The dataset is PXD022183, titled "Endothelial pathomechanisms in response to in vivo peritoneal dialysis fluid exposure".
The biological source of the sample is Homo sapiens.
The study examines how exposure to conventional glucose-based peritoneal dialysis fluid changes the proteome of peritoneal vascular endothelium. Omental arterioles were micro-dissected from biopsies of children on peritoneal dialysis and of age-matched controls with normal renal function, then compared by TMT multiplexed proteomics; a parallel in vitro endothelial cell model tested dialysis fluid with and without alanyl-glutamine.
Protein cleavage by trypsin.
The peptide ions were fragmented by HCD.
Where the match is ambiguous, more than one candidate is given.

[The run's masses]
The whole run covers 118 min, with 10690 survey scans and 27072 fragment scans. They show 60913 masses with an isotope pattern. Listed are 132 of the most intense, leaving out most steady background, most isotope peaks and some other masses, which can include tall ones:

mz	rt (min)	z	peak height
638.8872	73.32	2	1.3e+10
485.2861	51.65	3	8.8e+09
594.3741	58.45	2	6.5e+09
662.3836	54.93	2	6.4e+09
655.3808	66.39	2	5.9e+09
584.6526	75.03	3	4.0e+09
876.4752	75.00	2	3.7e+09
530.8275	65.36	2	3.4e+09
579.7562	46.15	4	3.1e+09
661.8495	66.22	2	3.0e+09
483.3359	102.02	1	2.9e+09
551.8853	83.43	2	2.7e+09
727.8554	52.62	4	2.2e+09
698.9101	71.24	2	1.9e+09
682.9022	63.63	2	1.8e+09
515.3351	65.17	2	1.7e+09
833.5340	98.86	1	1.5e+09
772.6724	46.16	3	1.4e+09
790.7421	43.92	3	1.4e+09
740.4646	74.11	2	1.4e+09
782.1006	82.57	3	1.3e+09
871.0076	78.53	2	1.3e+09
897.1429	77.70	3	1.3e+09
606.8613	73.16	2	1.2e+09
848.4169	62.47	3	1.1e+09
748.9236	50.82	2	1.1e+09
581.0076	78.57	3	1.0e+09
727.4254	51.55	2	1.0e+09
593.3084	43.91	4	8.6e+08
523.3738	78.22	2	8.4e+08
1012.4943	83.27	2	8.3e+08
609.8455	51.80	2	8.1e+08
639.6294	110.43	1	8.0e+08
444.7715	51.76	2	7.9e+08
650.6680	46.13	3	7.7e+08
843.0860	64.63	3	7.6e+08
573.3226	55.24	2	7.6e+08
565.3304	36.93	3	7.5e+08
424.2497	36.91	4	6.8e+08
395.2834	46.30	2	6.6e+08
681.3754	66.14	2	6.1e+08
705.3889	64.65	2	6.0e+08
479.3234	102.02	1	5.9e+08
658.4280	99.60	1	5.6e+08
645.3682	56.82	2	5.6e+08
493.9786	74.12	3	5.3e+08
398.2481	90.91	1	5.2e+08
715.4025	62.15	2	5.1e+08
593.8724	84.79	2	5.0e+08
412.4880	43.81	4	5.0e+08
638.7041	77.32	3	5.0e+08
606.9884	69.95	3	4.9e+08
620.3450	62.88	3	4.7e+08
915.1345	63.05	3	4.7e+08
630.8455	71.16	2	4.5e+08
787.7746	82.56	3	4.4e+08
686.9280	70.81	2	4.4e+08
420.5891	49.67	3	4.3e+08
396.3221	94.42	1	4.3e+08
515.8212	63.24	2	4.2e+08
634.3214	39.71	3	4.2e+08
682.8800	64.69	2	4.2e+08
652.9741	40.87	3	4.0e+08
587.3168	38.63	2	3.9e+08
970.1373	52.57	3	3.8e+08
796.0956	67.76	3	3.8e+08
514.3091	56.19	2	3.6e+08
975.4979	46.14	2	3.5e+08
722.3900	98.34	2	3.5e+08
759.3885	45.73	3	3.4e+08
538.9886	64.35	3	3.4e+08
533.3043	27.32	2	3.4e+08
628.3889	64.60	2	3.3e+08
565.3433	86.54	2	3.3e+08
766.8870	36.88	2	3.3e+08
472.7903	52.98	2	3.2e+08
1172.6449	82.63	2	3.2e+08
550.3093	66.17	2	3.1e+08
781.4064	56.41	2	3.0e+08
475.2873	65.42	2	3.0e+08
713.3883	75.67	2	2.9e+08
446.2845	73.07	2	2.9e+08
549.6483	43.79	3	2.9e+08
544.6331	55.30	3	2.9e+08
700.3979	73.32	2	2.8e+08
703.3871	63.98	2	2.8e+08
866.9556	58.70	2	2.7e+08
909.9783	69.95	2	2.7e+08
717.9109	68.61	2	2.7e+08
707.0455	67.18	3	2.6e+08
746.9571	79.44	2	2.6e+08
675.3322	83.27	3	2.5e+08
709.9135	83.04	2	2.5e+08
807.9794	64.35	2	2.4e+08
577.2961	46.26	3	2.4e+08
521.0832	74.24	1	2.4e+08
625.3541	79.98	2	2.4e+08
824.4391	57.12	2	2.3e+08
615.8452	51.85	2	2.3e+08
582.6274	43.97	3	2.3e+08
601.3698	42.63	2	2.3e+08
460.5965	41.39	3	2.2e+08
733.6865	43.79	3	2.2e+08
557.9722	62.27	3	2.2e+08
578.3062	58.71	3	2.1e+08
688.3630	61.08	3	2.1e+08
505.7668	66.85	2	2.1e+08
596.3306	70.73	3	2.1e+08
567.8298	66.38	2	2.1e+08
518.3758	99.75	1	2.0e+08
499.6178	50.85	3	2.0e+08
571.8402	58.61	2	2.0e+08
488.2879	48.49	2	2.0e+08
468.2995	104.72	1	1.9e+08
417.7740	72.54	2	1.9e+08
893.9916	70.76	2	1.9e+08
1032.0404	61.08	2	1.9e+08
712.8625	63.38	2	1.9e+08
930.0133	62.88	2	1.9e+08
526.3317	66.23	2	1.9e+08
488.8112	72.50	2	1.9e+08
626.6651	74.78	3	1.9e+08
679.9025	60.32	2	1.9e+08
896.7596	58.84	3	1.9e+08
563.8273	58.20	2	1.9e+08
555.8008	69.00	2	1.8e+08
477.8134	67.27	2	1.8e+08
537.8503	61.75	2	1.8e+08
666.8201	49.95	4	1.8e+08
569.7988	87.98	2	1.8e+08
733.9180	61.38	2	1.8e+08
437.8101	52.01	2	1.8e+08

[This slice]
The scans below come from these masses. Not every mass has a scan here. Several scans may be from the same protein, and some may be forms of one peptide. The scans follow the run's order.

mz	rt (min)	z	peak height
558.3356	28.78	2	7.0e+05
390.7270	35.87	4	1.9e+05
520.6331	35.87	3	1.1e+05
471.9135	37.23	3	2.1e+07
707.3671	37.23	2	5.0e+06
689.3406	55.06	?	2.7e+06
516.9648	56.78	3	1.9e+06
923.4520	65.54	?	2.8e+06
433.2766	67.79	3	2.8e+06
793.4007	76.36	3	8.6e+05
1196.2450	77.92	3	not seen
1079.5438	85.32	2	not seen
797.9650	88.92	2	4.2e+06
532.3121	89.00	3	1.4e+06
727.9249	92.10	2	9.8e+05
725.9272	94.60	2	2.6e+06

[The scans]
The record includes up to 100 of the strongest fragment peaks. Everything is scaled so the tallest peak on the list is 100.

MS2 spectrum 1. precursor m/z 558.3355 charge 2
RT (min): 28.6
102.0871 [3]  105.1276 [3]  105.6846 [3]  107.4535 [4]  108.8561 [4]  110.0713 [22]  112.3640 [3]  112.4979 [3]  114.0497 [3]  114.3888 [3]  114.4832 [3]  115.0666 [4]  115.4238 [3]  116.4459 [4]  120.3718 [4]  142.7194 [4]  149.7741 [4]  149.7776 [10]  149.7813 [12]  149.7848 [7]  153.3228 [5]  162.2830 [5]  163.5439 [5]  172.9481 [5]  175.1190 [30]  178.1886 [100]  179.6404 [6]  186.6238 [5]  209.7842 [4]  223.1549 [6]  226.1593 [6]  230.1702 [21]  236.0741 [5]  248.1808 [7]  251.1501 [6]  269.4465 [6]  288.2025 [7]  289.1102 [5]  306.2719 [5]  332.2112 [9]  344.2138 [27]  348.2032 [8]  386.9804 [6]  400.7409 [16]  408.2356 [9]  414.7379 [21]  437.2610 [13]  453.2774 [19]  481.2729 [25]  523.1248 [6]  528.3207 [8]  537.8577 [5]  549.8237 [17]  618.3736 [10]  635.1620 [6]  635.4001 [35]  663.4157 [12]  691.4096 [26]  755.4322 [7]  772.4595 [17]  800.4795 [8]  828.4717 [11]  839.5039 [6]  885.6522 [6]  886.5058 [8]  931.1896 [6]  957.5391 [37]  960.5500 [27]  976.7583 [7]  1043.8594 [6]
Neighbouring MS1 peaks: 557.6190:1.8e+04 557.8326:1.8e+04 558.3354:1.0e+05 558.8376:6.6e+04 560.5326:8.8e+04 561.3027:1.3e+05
Suggested sequence: (+229.16)-NHPLHIR, probability 0.85; else anything else, probability 0.15
Protein: 2-hydroxyacyl-CoA lyase 2 (ILVBL, A1L0T0)
Peaks accounted for: 175.1190 is y1 +R, 288.2025 is y2 +I, 635.4001 is y5 +PLH, 772.4595 is y6 +H, 344.2138 is b1 +(+229.16)-N, 481.2729 is b2 +H, 691.4096 is b4 +PL, 828.4717 is b5 +H, 414.7379 is b5^2, 408.2356 is y3-NH3, 618.3736 is y5-NH3, 755.4322 is y6-NH3, 453.2774 is a2, 663.4157 is a4, 800.4795 is a5, 549.8237 is prec-NH3^2, 348.2032 is int HPL, 110.0713 is imm H, 230.1702 is cleaved tag

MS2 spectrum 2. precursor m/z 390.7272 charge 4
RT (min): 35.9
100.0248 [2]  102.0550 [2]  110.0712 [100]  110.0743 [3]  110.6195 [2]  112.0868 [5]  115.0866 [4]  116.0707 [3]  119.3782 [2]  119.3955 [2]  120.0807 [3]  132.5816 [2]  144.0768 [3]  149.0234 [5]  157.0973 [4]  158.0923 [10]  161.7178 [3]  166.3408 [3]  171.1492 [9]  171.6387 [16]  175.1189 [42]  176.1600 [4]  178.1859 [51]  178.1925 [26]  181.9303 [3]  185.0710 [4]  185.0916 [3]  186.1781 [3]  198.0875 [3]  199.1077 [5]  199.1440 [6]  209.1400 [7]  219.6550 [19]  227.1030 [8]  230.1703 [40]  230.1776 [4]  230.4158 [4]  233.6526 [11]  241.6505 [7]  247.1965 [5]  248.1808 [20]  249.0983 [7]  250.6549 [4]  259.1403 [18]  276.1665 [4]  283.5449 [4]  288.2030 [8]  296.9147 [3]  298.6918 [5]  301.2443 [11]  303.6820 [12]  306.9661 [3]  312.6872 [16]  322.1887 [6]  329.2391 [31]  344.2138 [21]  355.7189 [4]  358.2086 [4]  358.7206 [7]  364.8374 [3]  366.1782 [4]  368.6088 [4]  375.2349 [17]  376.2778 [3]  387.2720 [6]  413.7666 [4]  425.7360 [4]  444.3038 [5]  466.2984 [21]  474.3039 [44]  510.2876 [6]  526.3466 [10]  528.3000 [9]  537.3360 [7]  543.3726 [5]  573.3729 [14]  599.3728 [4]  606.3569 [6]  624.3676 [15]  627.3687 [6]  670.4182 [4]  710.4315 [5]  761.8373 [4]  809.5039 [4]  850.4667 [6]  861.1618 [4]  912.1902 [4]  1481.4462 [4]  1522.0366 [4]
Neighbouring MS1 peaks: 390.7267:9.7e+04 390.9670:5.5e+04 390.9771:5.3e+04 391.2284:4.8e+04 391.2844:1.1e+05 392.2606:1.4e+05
Suggested sequence: (+229.16)-VHASPEHVVVTR, probability 0.99
Protein: Inter-alpha-trypsin inhibitor heavy chain H4 (ITIH4, Q14624)
Peaks accounted for: 175.1189 is y1 +R, 276.1665 is y2 +T, 375.2349 is y3 +V, 474.3039 is y4 +V, 573.3729 is y5 +V, 710.4315 is y6 +H, 355.7189 is y6^2, 329.2391 is b1 +(+229.16)-V, 466.2984 is b2 +H, 233.6526 is b2^2, 537.3360 is b3 +A, 624.3676 is b4 +S, 312.6872 is b4^2, 850.4667 is b6 +PE, 425.7360 is b6^2, 158.0923 is y1-NH3, 259.1403 is y2-NH3, 358.2086 is y3-NH3, 606.3569 is b4-H2O, 303.6820 is b4-H2O^2, 301.2443 is a1, 157.0973 is int SP-CO, 171.1492 is int VV-CO, 185.0916 is int SP, 199.1077 is int PE-CO, 199.1440 is int VV, 227.1030 is int PE, 366.1782 is int EHV, 102.0550 is imm E, 110.0712 is imm H, 112.0868 is imm R-NH3, 230.1703 is cleaved tag

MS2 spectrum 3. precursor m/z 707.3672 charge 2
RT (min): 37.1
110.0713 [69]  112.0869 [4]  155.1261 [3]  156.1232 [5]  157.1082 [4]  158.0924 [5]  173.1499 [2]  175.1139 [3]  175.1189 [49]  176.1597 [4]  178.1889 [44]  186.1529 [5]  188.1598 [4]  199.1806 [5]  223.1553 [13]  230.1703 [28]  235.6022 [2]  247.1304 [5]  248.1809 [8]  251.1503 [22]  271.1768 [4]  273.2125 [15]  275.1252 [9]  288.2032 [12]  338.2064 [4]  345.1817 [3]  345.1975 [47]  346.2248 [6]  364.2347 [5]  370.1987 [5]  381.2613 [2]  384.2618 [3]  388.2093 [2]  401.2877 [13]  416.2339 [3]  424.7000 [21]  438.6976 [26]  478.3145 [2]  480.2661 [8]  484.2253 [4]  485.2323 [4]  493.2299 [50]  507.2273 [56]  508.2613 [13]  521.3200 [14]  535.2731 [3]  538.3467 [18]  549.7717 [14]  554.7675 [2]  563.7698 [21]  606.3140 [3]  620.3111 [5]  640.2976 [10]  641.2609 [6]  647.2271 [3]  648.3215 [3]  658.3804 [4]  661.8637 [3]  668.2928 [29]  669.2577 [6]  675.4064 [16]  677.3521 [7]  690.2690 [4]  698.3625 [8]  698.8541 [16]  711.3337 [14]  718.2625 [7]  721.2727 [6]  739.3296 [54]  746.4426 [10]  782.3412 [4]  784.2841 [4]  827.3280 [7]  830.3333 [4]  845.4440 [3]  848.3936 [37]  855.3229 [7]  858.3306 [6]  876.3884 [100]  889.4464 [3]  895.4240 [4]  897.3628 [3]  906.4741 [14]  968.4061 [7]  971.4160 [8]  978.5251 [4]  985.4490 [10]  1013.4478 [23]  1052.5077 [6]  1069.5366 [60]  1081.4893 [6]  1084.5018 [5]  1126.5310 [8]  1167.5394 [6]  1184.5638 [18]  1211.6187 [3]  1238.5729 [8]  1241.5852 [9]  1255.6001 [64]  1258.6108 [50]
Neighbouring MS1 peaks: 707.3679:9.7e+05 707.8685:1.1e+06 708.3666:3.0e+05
Suggested sequence: (+229.16)-DYC(+57.02)AHHLIR, probability 0.99
Protein: NADH dehydrogenase [ubiquinone] 1 beta subcomplex subunit 7 (NDUFB7, P17568)
Peaks accounted for: 175.1189 is y1 +R, 288.2032 is y2 +I, 401.2877 is y3 +L, 538.3467 is y4 +H, 675.4064 is y5 +H, 338.2064 is y5^2, 746.4426 is y6 +A, 906.4741 is y7 +C(+57.02), 1069.5366 is y8 +Y, 535.2731 is y8^2, 345.1975 is b1 +(+229.16)-D, 508.2613 is b2 +Y, 668.2928 is b3 +C(+57.02), 739.3296 is b4 +A, 876.3884 is b5 +H, 438.6976 is b5^2, 1013.4478 is b6 +H, 507.2273 is b6^2, 1126.5310 is b7 +L, 563.7698 is b7^2, 620.3111 is b8^2 +I, 157.1082 is y1-H2O, 158.0924 is y1-NH3, 271.1768 is y2-NH3, 384.2618 is y3-NH3, 521.3200 is y4-NH3, 658.3804 is y5-NH3, 889.4464 is y7-NH3, 1052.5077 is y8-NH3, 554.7675 is b7-H2O^2, 480.2661 is a2, 640.2976 is a3, 711.3337 is a4, 848.3936 is a5, 985.4490 is a6, 698.3625 is prec-H2O^2, 698.8541 is prec-NH3^2, 223.1553 is int HL-CO, 247.1304 is int HH-CO, 251.1503 is int HL, 275.1252 is int HH, 364.2347 is int HLI, 388.2093 is int HHL, 110.0713 is imm H, 112.0869 is imm R-NH3, 230.1703 is cleaved tag

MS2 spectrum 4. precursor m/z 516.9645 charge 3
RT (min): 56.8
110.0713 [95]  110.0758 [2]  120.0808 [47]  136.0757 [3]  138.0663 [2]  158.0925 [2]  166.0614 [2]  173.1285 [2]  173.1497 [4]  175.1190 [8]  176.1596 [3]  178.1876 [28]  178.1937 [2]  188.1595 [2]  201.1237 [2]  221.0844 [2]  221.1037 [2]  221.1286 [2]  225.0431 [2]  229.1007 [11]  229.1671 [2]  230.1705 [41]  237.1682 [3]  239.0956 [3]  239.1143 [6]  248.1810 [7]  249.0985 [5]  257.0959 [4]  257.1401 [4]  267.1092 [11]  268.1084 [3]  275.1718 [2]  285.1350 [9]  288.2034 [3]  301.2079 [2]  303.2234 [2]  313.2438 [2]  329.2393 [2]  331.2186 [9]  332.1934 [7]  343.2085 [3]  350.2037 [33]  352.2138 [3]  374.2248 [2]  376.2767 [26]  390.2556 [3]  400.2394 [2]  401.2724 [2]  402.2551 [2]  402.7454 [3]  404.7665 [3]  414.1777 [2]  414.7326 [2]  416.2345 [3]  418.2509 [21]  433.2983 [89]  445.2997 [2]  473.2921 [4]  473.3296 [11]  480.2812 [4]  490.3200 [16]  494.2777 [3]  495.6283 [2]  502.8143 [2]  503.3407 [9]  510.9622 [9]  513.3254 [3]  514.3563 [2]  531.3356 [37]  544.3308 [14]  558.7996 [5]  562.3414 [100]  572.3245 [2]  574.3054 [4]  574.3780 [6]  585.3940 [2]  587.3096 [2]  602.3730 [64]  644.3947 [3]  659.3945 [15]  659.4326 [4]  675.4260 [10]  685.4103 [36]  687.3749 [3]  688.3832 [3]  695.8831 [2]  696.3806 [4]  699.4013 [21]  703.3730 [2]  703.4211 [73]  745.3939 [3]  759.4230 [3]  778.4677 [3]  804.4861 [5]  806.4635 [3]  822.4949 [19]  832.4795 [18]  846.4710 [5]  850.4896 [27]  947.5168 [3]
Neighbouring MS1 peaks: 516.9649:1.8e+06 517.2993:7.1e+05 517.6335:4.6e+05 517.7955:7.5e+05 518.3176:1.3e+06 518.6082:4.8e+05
Suggested sequence: (+229.16)-TSLATFHEGK(+229.16), probability 0.99
Protein: WD repeat and FYVE domain-containing protein 1 (WDFY1, Q8IWB7)
Peaks accounted for: 376.2767 is y1 +K(+229.16), 433.2983 is y2 +G, 562.3414 is y3 +E, 699.4013 is y4 +H, 350.2037 is y4^2, 846.4710 is y5 +F, 947.5168 is y6 +T, 331.2186 is b1 +(+229.16)-T, 418.2509 is b2 +S, 531.3356 is b3 +L, 602.3730 is b4 +A, 703.4211 is b5 +T, 850.4896 is b6 +F, 494.2777 is b7^2 +H, 558.7996 is b8^2 +E, 587.3096 is b9^2 +G, 544.3308 is y3-H2O, 414.7326 is y5-H2O^2, 400.2394 is b2-H2O, 513.3254 is b3-H2O, 685.4103 is b5-H2O, 832.4795 is b6-H2O, 303.2234 is a1, 390.2556 is a2, 503.3407 is a3, 574.3780 is a4, 675.4260 is a5, 822.4949 is a6, 510.9622 is prec-H2O^3, 173.1285 is int SL-CO, 201.1237 is int SL, 239.1143 is int HE-CO, 249.0985 is int HE-H2O, 257.1401 is int FH-CO, 267.1092 is int HE, 285.1350 is int FH, 414.1777 is int FHE, 110.0713 is imm H, 120.0808 is imm F, 230.1705 is cleaved tag

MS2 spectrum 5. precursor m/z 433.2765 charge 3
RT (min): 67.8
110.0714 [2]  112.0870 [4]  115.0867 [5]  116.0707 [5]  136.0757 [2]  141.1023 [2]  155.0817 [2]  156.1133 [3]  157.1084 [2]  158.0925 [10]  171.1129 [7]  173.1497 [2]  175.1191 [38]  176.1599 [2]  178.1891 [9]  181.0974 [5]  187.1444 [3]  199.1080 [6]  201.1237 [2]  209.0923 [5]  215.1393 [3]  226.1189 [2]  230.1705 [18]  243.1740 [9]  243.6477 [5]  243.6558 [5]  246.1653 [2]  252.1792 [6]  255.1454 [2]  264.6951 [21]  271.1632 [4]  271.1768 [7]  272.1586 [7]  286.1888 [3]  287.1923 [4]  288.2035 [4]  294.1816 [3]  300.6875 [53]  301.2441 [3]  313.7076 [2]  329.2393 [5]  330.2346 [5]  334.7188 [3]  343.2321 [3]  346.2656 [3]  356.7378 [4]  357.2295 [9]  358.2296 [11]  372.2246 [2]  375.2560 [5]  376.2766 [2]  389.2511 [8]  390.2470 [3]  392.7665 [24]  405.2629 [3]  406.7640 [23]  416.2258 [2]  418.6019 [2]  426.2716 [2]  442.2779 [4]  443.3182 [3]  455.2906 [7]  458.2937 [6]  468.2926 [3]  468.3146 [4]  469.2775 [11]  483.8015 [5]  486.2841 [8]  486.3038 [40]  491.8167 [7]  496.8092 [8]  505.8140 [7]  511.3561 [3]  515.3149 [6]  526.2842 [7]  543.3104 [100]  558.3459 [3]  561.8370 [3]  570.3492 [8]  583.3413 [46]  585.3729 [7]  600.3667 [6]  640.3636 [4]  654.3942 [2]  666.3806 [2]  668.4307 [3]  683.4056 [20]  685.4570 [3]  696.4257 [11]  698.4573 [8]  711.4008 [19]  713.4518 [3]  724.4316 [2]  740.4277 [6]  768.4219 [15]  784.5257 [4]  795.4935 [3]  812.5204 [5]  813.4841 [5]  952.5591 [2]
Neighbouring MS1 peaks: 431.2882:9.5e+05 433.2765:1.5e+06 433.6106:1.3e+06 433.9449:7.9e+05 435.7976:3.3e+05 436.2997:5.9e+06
Suggested sequence: (+229.16)-VRDIVPTLR, probability 0.99
Protein: 2-hydroxyacyl-CoA lyase 2 (ILVBL, A1L0T0)
Peaks accounted for: 175.1191 is y1 +R, 288.2035 is y2 +L, 389.2511 is y3 +T, 486.3038 is y4 +P, 243.6558 is y4^2, 585.3729 is y5 +V, 698.4573 is y6 +I, 813.4841 is y7 +D, 329.2393 is b1 +(+229.16)-V, 243.1740 is b2^2 +R, 600.3667 is b3 +D, 300.6875 is b3^2, 713.4518 is b4 +I, 357.2295 is b4^2, 812.5204 is b5 +V, 406.7640 is b5^2, 455.2906 is b6^2 +P, 505.8140 is b7^2 +T, 157.1084 is y1-H2O, 158.0925 is y1-NH3, 271.1768 is y2-NH3, 372.2246 is y3-NH3, 468.2926 is y4-H2O, 469.2775 is y4-NH3, 952.5591 is y8-NH3, 468.3146 is b2-NH3, 583.3413 is b3-NH3, 696.4257 is b4-NH3, 795.4935 is b5-NH3, 496.8092 is b7-H2O^2, 301.2441 is a1, 685.4570 is a4, 784.5257 is a5, 171.1129 is int PT-CO, 181.0974 is int PT-H2O, 187.1444 is int TL-CO, 199.1080 is int PT, 215.1393 is int TL, 112.0870 is imm R-NH3, 230.1705 is cleaved tag

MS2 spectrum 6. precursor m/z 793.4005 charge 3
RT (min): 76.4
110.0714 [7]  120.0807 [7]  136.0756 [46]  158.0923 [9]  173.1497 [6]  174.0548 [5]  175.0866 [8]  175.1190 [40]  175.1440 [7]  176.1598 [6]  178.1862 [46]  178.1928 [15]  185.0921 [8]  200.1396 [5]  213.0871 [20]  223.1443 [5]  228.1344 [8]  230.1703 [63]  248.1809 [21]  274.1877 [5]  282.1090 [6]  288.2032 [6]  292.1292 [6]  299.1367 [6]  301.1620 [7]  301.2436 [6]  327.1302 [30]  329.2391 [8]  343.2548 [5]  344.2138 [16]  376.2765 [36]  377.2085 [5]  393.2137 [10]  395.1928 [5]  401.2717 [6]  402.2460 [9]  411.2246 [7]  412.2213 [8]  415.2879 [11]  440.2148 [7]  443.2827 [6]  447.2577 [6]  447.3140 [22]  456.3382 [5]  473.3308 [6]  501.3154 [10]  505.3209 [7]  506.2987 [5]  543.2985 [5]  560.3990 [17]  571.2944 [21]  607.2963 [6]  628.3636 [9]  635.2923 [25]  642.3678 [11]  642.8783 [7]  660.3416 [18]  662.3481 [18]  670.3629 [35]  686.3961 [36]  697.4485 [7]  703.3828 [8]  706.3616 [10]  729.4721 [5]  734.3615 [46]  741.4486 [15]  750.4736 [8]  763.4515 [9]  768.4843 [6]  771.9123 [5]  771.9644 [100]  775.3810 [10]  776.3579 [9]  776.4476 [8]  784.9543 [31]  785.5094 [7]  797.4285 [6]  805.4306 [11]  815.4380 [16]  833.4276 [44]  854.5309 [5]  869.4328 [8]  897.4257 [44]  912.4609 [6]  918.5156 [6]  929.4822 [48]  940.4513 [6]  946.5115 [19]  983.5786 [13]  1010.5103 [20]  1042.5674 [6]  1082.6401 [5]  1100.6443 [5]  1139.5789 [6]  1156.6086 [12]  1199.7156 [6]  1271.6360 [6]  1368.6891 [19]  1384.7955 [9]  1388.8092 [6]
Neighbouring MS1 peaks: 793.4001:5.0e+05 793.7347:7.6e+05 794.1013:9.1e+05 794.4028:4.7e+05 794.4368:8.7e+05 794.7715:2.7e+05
Suggested sequence: (+229.16)-M(+15.99)EEVYLPDNINEGQVQVR, probability 0.99
Protein: Prostaglandin reductase 2 (PTGR2, Q8N8N7)
Peaks accounted for: 175.1190 is y1 +R, 274.1877 is y2 +V, 402.2460 is y3 +Q, 501.3154 is y4 +V, 686.3961 is y6 +GQ, 815.4380 is y7 +E, 929.4822 is y8 +N, 1042.5674 is y9 +I, 1156.6086 is y10 +N, 1271.6360 is y11 +D, 1368.6891 is y12 +P, 377.2085 is b1 +(+229.16)-M(+15.99), 635.2923 is b3 +EE, 734.3615 is b4 +V, 897.4257 is b5 +Y, 1010.5103 is b6 +L, 158.0923 is y1-NH3, 797.4285 is y7-H2O, 912.4609 is y8-NH3, 1139.5789 is y10-NH3, 571.2944 is b3-CH4SO, 670.3629 is b4-CH4SO, 833.4276 is b5-CH4SO, 946.5115 is b6-CH4SO, 607.2963 is a3, 706.3616 is a4, 869.4328 is a5, 327.1302 is int PDN, 440.2148 is int LPDN, 136.0756 is imm Y, 230.1703 is cleaved tag

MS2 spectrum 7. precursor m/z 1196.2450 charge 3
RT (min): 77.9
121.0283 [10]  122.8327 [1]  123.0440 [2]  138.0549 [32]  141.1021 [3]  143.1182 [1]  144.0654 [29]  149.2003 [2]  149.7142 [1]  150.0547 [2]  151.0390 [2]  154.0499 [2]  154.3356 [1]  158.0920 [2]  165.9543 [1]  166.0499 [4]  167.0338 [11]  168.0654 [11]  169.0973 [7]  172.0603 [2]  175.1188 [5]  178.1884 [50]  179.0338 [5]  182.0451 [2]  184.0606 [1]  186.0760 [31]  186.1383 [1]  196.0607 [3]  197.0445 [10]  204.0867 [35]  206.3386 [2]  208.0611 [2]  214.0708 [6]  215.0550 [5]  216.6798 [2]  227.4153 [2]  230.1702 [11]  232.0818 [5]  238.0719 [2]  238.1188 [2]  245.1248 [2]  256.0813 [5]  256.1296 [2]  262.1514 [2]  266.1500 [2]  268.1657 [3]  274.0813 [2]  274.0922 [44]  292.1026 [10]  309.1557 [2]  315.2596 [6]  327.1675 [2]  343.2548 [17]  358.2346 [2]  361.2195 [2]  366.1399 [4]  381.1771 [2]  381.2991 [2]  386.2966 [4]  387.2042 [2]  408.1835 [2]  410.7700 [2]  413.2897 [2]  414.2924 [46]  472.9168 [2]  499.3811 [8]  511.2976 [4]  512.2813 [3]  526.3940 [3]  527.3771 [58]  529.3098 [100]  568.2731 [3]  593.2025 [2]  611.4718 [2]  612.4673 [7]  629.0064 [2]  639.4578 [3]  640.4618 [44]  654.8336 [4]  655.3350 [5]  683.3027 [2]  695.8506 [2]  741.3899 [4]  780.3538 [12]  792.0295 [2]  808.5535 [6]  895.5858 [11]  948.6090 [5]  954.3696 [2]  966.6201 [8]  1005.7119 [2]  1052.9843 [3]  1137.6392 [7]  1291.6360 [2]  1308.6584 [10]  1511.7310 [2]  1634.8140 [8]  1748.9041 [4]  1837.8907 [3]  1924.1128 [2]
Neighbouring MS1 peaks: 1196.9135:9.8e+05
Suggested sequence: (+229.16)-LAILPASAPPATSNPDPAVSR plus O-linked sugar of composition HexNAc2Hex2NeuAc2 (+1312.455 Da), site not determined, probability 0.90
Protein: Inter-alpha-trypsin inhibitor heavy chain H4 (ITIH4, Q14624)
Peaks accounted for: 175.1188 is y1 +R, 262.1514 is y2 +S, 361.2195 is y3 +V, 529.3098 is y5 +PA, 741.3899 is y7 +PD, 1308.6584 is y13, 654.8336 is y13^2, 1634.8140 is y17, 343.2548 is b1 +(+229.16)-L, 414.2924 is b2 +A, 527.3771 is b3 +I, 640.4618 is b4 +L, 808.5535 is b6 +PA, 895.5858 is b7 +S, 966.6201 is b8 +A, 158.0920 is y1-NH3, 245.1248 is y2-NH3, 511.2976 is y5-H2O, 512.2813 is y5-NH3, 1291.6360 is y13-NH3, 948.6090 is b8-H2O, 315.2596 is a1, 386.2966 is a2, 499.3811 is a3, 612.4673 is a4, 138.0549 is HexNAc fragment oxonium, 144.0654 is HexNAc fragment oxonium, 168.0654 is HexNAc-2H2O oxonium, 186.0760 is HexNAc-H2O oxonium, 204.0867 is HexNAc oxonium, 274.0922 is NeuAc-H2O oxonium, 292.1026 is NeuAc oxonium, 366.1399 is HexHexNAc oxonium, 1137.6392 is Y0^2, 141.1021 is int PA-CO, 169.0973 is int PA, 238.1188 is int PAS-H2O, 256.1296 is int PAS, 266.1500 is int APP, 268.1657 is int PAV, 327.1675 is int PASA, 381.1771 is int PDPA, 568.2731 is int PPATSN, 230.1702 is cleaved tag, 655.3350 is y13^2+i

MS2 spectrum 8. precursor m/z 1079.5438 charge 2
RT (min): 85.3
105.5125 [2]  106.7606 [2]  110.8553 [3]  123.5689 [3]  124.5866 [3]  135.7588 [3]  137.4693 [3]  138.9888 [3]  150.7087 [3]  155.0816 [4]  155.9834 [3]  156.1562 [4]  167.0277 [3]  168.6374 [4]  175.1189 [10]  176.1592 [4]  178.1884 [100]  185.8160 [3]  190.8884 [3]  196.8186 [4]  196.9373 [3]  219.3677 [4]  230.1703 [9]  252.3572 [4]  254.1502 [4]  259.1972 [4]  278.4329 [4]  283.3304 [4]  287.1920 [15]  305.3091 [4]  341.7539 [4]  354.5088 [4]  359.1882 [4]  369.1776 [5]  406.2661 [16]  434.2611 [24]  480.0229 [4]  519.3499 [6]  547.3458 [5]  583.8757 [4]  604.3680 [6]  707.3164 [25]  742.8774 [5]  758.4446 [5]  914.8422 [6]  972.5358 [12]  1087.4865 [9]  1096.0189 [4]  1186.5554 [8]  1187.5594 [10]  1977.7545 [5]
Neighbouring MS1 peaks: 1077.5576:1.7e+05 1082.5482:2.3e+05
Suggested sequence: (+229.16)-GFIGPGVDVPAPDMNTGER, probability 0.99
Protein: Glutamate dehydrogenase 2, mitochondrial (GLUD2, P49448)
Peaks accounted for: 175.1189 is y1 +R, 707.3164 is y6, 1087.4865 is y10, 1186.5554 is y11 +V, 287.1920 is b1 +(+229.16)-G, 434.2611 is b2 +F, 547.3458 is b3 +I, 604.3680 is b4 +G, 758.4446 is b6 +PG, 972.5358 is b8 +VD, 259.1972 is a1, 406.2661 is a2, 519.3499 is a3, 254.1502 is int PGV, 369.1776 is int PGVD, 230.1703 is cleaved tag, 1187.5594 is y11+i

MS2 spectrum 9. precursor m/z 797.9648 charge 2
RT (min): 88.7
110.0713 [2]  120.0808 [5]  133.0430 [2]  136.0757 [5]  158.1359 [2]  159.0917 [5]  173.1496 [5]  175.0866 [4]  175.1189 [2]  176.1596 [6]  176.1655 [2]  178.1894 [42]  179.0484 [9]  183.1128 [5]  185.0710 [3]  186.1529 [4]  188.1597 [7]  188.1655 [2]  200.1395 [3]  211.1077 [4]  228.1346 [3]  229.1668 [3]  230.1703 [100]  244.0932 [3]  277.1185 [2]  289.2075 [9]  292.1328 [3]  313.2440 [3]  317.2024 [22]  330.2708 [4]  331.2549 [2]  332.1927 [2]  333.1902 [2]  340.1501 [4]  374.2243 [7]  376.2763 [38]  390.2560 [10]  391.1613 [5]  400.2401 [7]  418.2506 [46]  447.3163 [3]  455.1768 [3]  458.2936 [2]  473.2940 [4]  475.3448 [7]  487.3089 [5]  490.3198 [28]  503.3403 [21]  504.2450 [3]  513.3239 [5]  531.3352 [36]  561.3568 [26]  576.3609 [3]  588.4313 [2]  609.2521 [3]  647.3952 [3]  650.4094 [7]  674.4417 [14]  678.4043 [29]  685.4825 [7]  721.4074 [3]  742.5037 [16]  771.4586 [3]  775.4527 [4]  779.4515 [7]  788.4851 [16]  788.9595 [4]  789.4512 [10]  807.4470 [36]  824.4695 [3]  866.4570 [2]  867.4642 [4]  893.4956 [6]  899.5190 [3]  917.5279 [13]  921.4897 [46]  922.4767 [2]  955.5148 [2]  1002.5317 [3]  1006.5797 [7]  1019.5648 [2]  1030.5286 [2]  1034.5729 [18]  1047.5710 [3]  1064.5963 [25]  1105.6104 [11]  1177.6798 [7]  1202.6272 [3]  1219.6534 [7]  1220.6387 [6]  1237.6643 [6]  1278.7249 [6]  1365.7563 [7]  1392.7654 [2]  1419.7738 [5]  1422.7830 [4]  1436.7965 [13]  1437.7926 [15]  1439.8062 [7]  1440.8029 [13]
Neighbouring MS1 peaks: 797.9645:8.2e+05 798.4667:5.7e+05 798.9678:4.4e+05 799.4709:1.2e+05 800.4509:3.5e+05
Suggested sequence: (+229.16)-STIFENLANK(+229.16), probability 0.99
Protein: Serotransferrin (TF, P02787)
Peaks accounted for: 376.2763 is y1 +K(+229.16), 490.3198 is y2 +N, 561.3568 is y3 +A, 674.4417 is y4 +L, 788.4851 is y5 +N, 917.5279 is y6 +E, 1064.5963 is y7 +F, 1177.6798 is y8 +I, 1278.7249 is y9 +T, 317.2024 is b1 +(+229.16)-S, 418.2506 is b2 +T, 531.3352 is b3 +I, 678.4043 is b4 +F, 807.4470 is b5 +E, 921.4897 is b6 +N, 1034.5729 is b7 +L, 1105.6104 is b8 +A, 1219.6534 is b9 +N, 473.2940 is y2-NH3, 771.4586 is y5-NH3, 899.5190 is y6-H2O, 1047.5710 is y7-NH3, 400.2401 is b2-H2O, 513.3239 is b3-H2O, 1202.6272 is b9-NH3, 289.2075 is a1, 390.2560 is a2, 503.3403 is a3, 650.4094 is a4, 779.4515 is a5, 893.4956 is a6, 1006.5797 is a7, 788.9595 is prec-H2O^2, 789.4512 is prec-NH3^2, 200.1395 is int NL-CO, 228.1346 is int NL, 244.0932 is int EN, 277.1185 is int FE, 391.1613 is int FEN, 504.2450 is int IFEN, 120.0808 is imm F, 230.1703 is cleaved tag

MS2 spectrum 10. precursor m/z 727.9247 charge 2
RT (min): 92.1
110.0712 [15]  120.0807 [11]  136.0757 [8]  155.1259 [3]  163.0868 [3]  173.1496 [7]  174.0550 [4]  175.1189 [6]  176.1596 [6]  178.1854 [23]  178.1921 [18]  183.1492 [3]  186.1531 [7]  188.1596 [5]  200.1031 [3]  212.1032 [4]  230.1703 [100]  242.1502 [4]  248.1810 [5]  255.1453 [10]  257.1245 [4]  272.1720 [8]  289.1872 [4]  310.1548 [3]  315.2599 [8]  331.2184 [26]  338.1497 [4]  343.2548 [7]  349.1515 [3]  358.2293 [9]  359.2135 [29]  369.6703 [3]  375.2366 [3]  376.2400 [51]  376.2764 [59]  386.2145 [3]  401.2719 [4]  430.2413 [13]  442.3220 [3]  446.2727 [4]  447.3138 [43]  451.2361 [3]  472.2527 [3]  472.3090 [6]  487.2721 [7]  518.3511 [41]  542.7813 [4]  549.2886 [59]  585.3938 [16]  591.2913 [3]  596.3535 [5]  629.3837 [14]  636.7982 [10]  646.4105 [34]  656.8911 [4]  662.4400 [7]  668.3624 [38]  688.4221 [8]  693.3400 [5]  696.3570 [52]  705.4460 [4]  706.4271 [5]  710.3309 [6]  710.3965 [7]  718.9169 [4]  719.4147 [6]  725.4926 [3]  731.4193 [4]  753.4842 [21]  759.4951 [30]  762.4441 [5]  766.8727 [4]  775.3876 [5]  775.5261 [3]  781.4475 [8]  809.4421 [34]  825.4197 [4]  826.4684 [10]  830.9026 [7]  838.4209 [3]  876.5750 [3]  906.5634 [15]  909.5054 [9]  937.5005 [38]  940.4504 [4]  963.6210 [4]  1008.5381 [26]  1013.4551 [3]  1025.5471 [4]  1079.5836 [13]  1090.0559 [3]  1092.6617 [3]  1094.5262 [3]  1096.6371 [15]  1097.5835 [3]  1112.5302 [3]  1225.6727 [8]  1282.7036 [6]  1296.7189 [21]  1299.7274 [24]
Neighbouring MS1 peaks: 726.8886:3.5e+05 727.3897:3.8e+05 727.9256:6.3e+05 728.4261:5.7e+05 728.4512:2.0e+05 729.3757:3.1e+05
Suggested sequence: (+229.16)-EW(+3.99)FLQAAK(+229.16), probability 0.90
Protein: Glucose-6-phosphate isomerase (GPI, P06744)
Peaks accounted for: 376.2764 is y1 +K(+229.16), 447.3138 is y2 +A, 518.3511 is y3 +A, 646.4105 is y4 +Q, 759.4951 is y5 +L, 906.5634 is y6 +F, 1096.6371 is y7 +W(+3.99), 359.2135 is b1 +(+229.16)-E, 549.2886 is b2 +W(+3.99), 696.3570 is b3 +F, 809.4421 is b4 +L, 937.5005 is b5 +Q, 1008.5381 is b6 +A, 1079.5836 is b7 +A, 629.3837 is y4-NH3, 331.2184 is a1, 668.3624 is a3, 781.4475 is a4, 909.5054 is a5, 718.9169 is prec-H2O^2, 719.4147 is prec-NH3^2, 200.1031 is int QA, 242.1502 is int LQ, 310.1548 is int W(+3.99)F-CO, 338.1497 is int W(+3.99)F, 451.2361 is int W(+3.99)FL, 120.0807 is imm F, 230.1703 is cleaved tag

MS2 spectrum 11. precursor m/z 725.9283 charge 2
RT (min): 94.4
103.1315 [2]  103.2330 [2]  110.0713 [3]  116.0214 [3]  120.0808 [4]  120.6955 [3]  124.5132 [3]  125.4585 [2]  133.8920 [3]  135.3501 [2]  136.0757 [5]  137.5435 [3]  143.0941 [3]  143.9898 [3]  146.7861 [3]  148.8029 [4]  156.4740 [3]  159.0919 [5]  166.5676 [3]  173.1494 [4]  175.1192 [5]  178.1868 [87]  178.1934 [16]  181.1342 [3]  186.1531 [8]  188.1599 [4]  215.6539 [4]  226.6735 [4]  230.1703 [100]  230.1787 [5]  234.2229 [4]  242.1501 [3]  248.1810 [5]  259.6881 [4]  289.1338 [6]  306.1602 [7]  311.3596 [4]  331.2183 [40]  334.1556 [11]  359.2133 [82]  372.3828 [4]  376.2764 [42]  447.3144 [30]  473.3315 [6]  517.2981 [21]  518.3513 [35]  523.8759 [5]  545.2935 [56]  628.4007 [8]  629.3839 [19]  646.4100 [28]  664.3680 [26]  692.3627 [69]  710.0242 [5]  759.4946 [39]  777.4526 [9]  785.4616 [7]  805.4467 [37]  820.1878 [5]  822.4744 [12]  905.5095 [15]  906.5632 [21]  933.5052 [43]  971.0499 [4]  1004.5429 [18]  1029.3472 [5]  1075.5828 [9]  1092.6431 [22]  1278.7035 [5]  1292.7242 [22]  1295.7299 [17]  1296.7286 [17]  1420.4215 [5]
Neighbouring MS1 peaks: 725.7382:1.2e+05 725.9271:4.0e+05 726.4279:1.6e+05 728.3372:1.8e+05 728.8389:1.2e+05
Against scan 10, this peptide measures about 3.99 Da lighter. The peaks in common include scan 10's b1, y1, y2, y3, y4, y5 and y6. Moved by the same mass: that scan's b2 to 545.2935, b3 to 692.3627, b4 to 805.4467, b5 to 933.5052, b6 to 1004.5429.
Suggested sequence: (+229.16)-EWFLQAAK(+229.16), probability 0.99
Protein: Glucose-6-phosphate isomerase (GPI, P06744)
Peaks accounted for: 376.2764 is y1 +K(+229.16), 447.3144 is y2 +A, 518.3513 is y3 +A, 646.4100 is y4 +Q, 759.4946 is y5 +L, 906.5632 is y6 +F, 1092.6431 is y7 +W, 359.2133 is b1 +(+229.16)-E, 545.2935 is b2 +W, 692.3627 is b3 +F, 805.4467 is b4 +L, 933.5052 is b5 +Q, 1004.5429 is b6 +A, 1075.5828 is b7 +A, 628.4007 is y4-H2O, 629.3839 is y4-NH3, 331.2183 is a1, 517.2981 is a2, 664.3680 is a3, 777.4526 is a4, 905.5095 is a5, 242.1501 is int LQ, 306.1602 is int WF-CO, 334.1556 is int WF, 120.0808 is imm F, 159.0919 is imm W, 230.1703 is cleaved tag

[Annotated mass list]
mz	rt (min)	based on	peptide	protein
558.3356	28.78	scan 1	(+229.16)-NHPLHIR	ILVBL
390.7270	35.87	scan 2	(+229.16)-VHASPEHVVVTR	ITIH4
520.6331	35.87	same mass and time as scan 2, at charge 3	(+229.16)-VHASPEHVVVTR	ITIH4
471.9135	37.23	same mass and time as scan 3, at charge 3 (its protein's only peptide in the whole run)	(+229.16)-DYC(+57.02)AHHLIR	NDUFB7 (rests on one peptide)
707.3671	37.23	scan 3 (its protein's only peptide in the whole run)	(+229.16)-DYC(+57.02)AHHLIR	NDUFB7 (rests on one peptide)
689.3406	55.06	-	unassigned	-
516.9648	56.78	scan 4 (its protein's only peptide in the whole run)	(+229.16)-TSLATFHEGK(+229.16)	WDFY1 (rests on one peptide)
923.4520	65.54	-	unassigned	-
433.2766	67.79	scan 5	(+229.16)-VRDIVPTLR	ILVBL
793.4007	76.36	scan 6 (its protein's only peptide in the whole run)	(+229.16)-M(+15.99)EEVYLPDNINEGQVQVR	PTGR2 (rests on one peptide)
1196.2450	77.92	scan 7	(+229.16)-LAILPASAPPATSNPDPAVSR + O-linked sugar of composition HexNAc2Hex2NeuAc2 (+1312.455 Da) (site open)	ITIH4
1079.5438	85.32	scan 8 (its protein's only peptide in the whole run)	(+229.16)-GFIGPGVDVPAPDMNTGER	GLUD2 (rests on one peptide)
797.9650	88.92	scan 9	(+229.16)-STIFENLANK(+229.16)	TF
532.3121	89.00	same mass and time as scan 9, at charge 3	(+229.16)-STIFENLANK(+229.16)	TF
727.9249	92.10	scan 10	(+229.16)-EW(+3.99)FLQAAK(+229.16)	GPI
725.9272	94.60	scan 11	(+229.16)-EWFLQAAK(+229.16)	GPI

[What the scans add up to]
- Scans 1 and 5: 2 peptides of 2-hydroxyacyl-CoA lyase 2 (ILVBL, A1L0T0). These scans cover residues 182-190 and 328-334 of its 632 residues.
- Scans 2 and 7: 2 peptides of Inter-alpha-trypsin inhibitor heavy chain H4 (ITIH4, Q14624). These scans cover residues 690-710 and 794-805 of its 930 residues.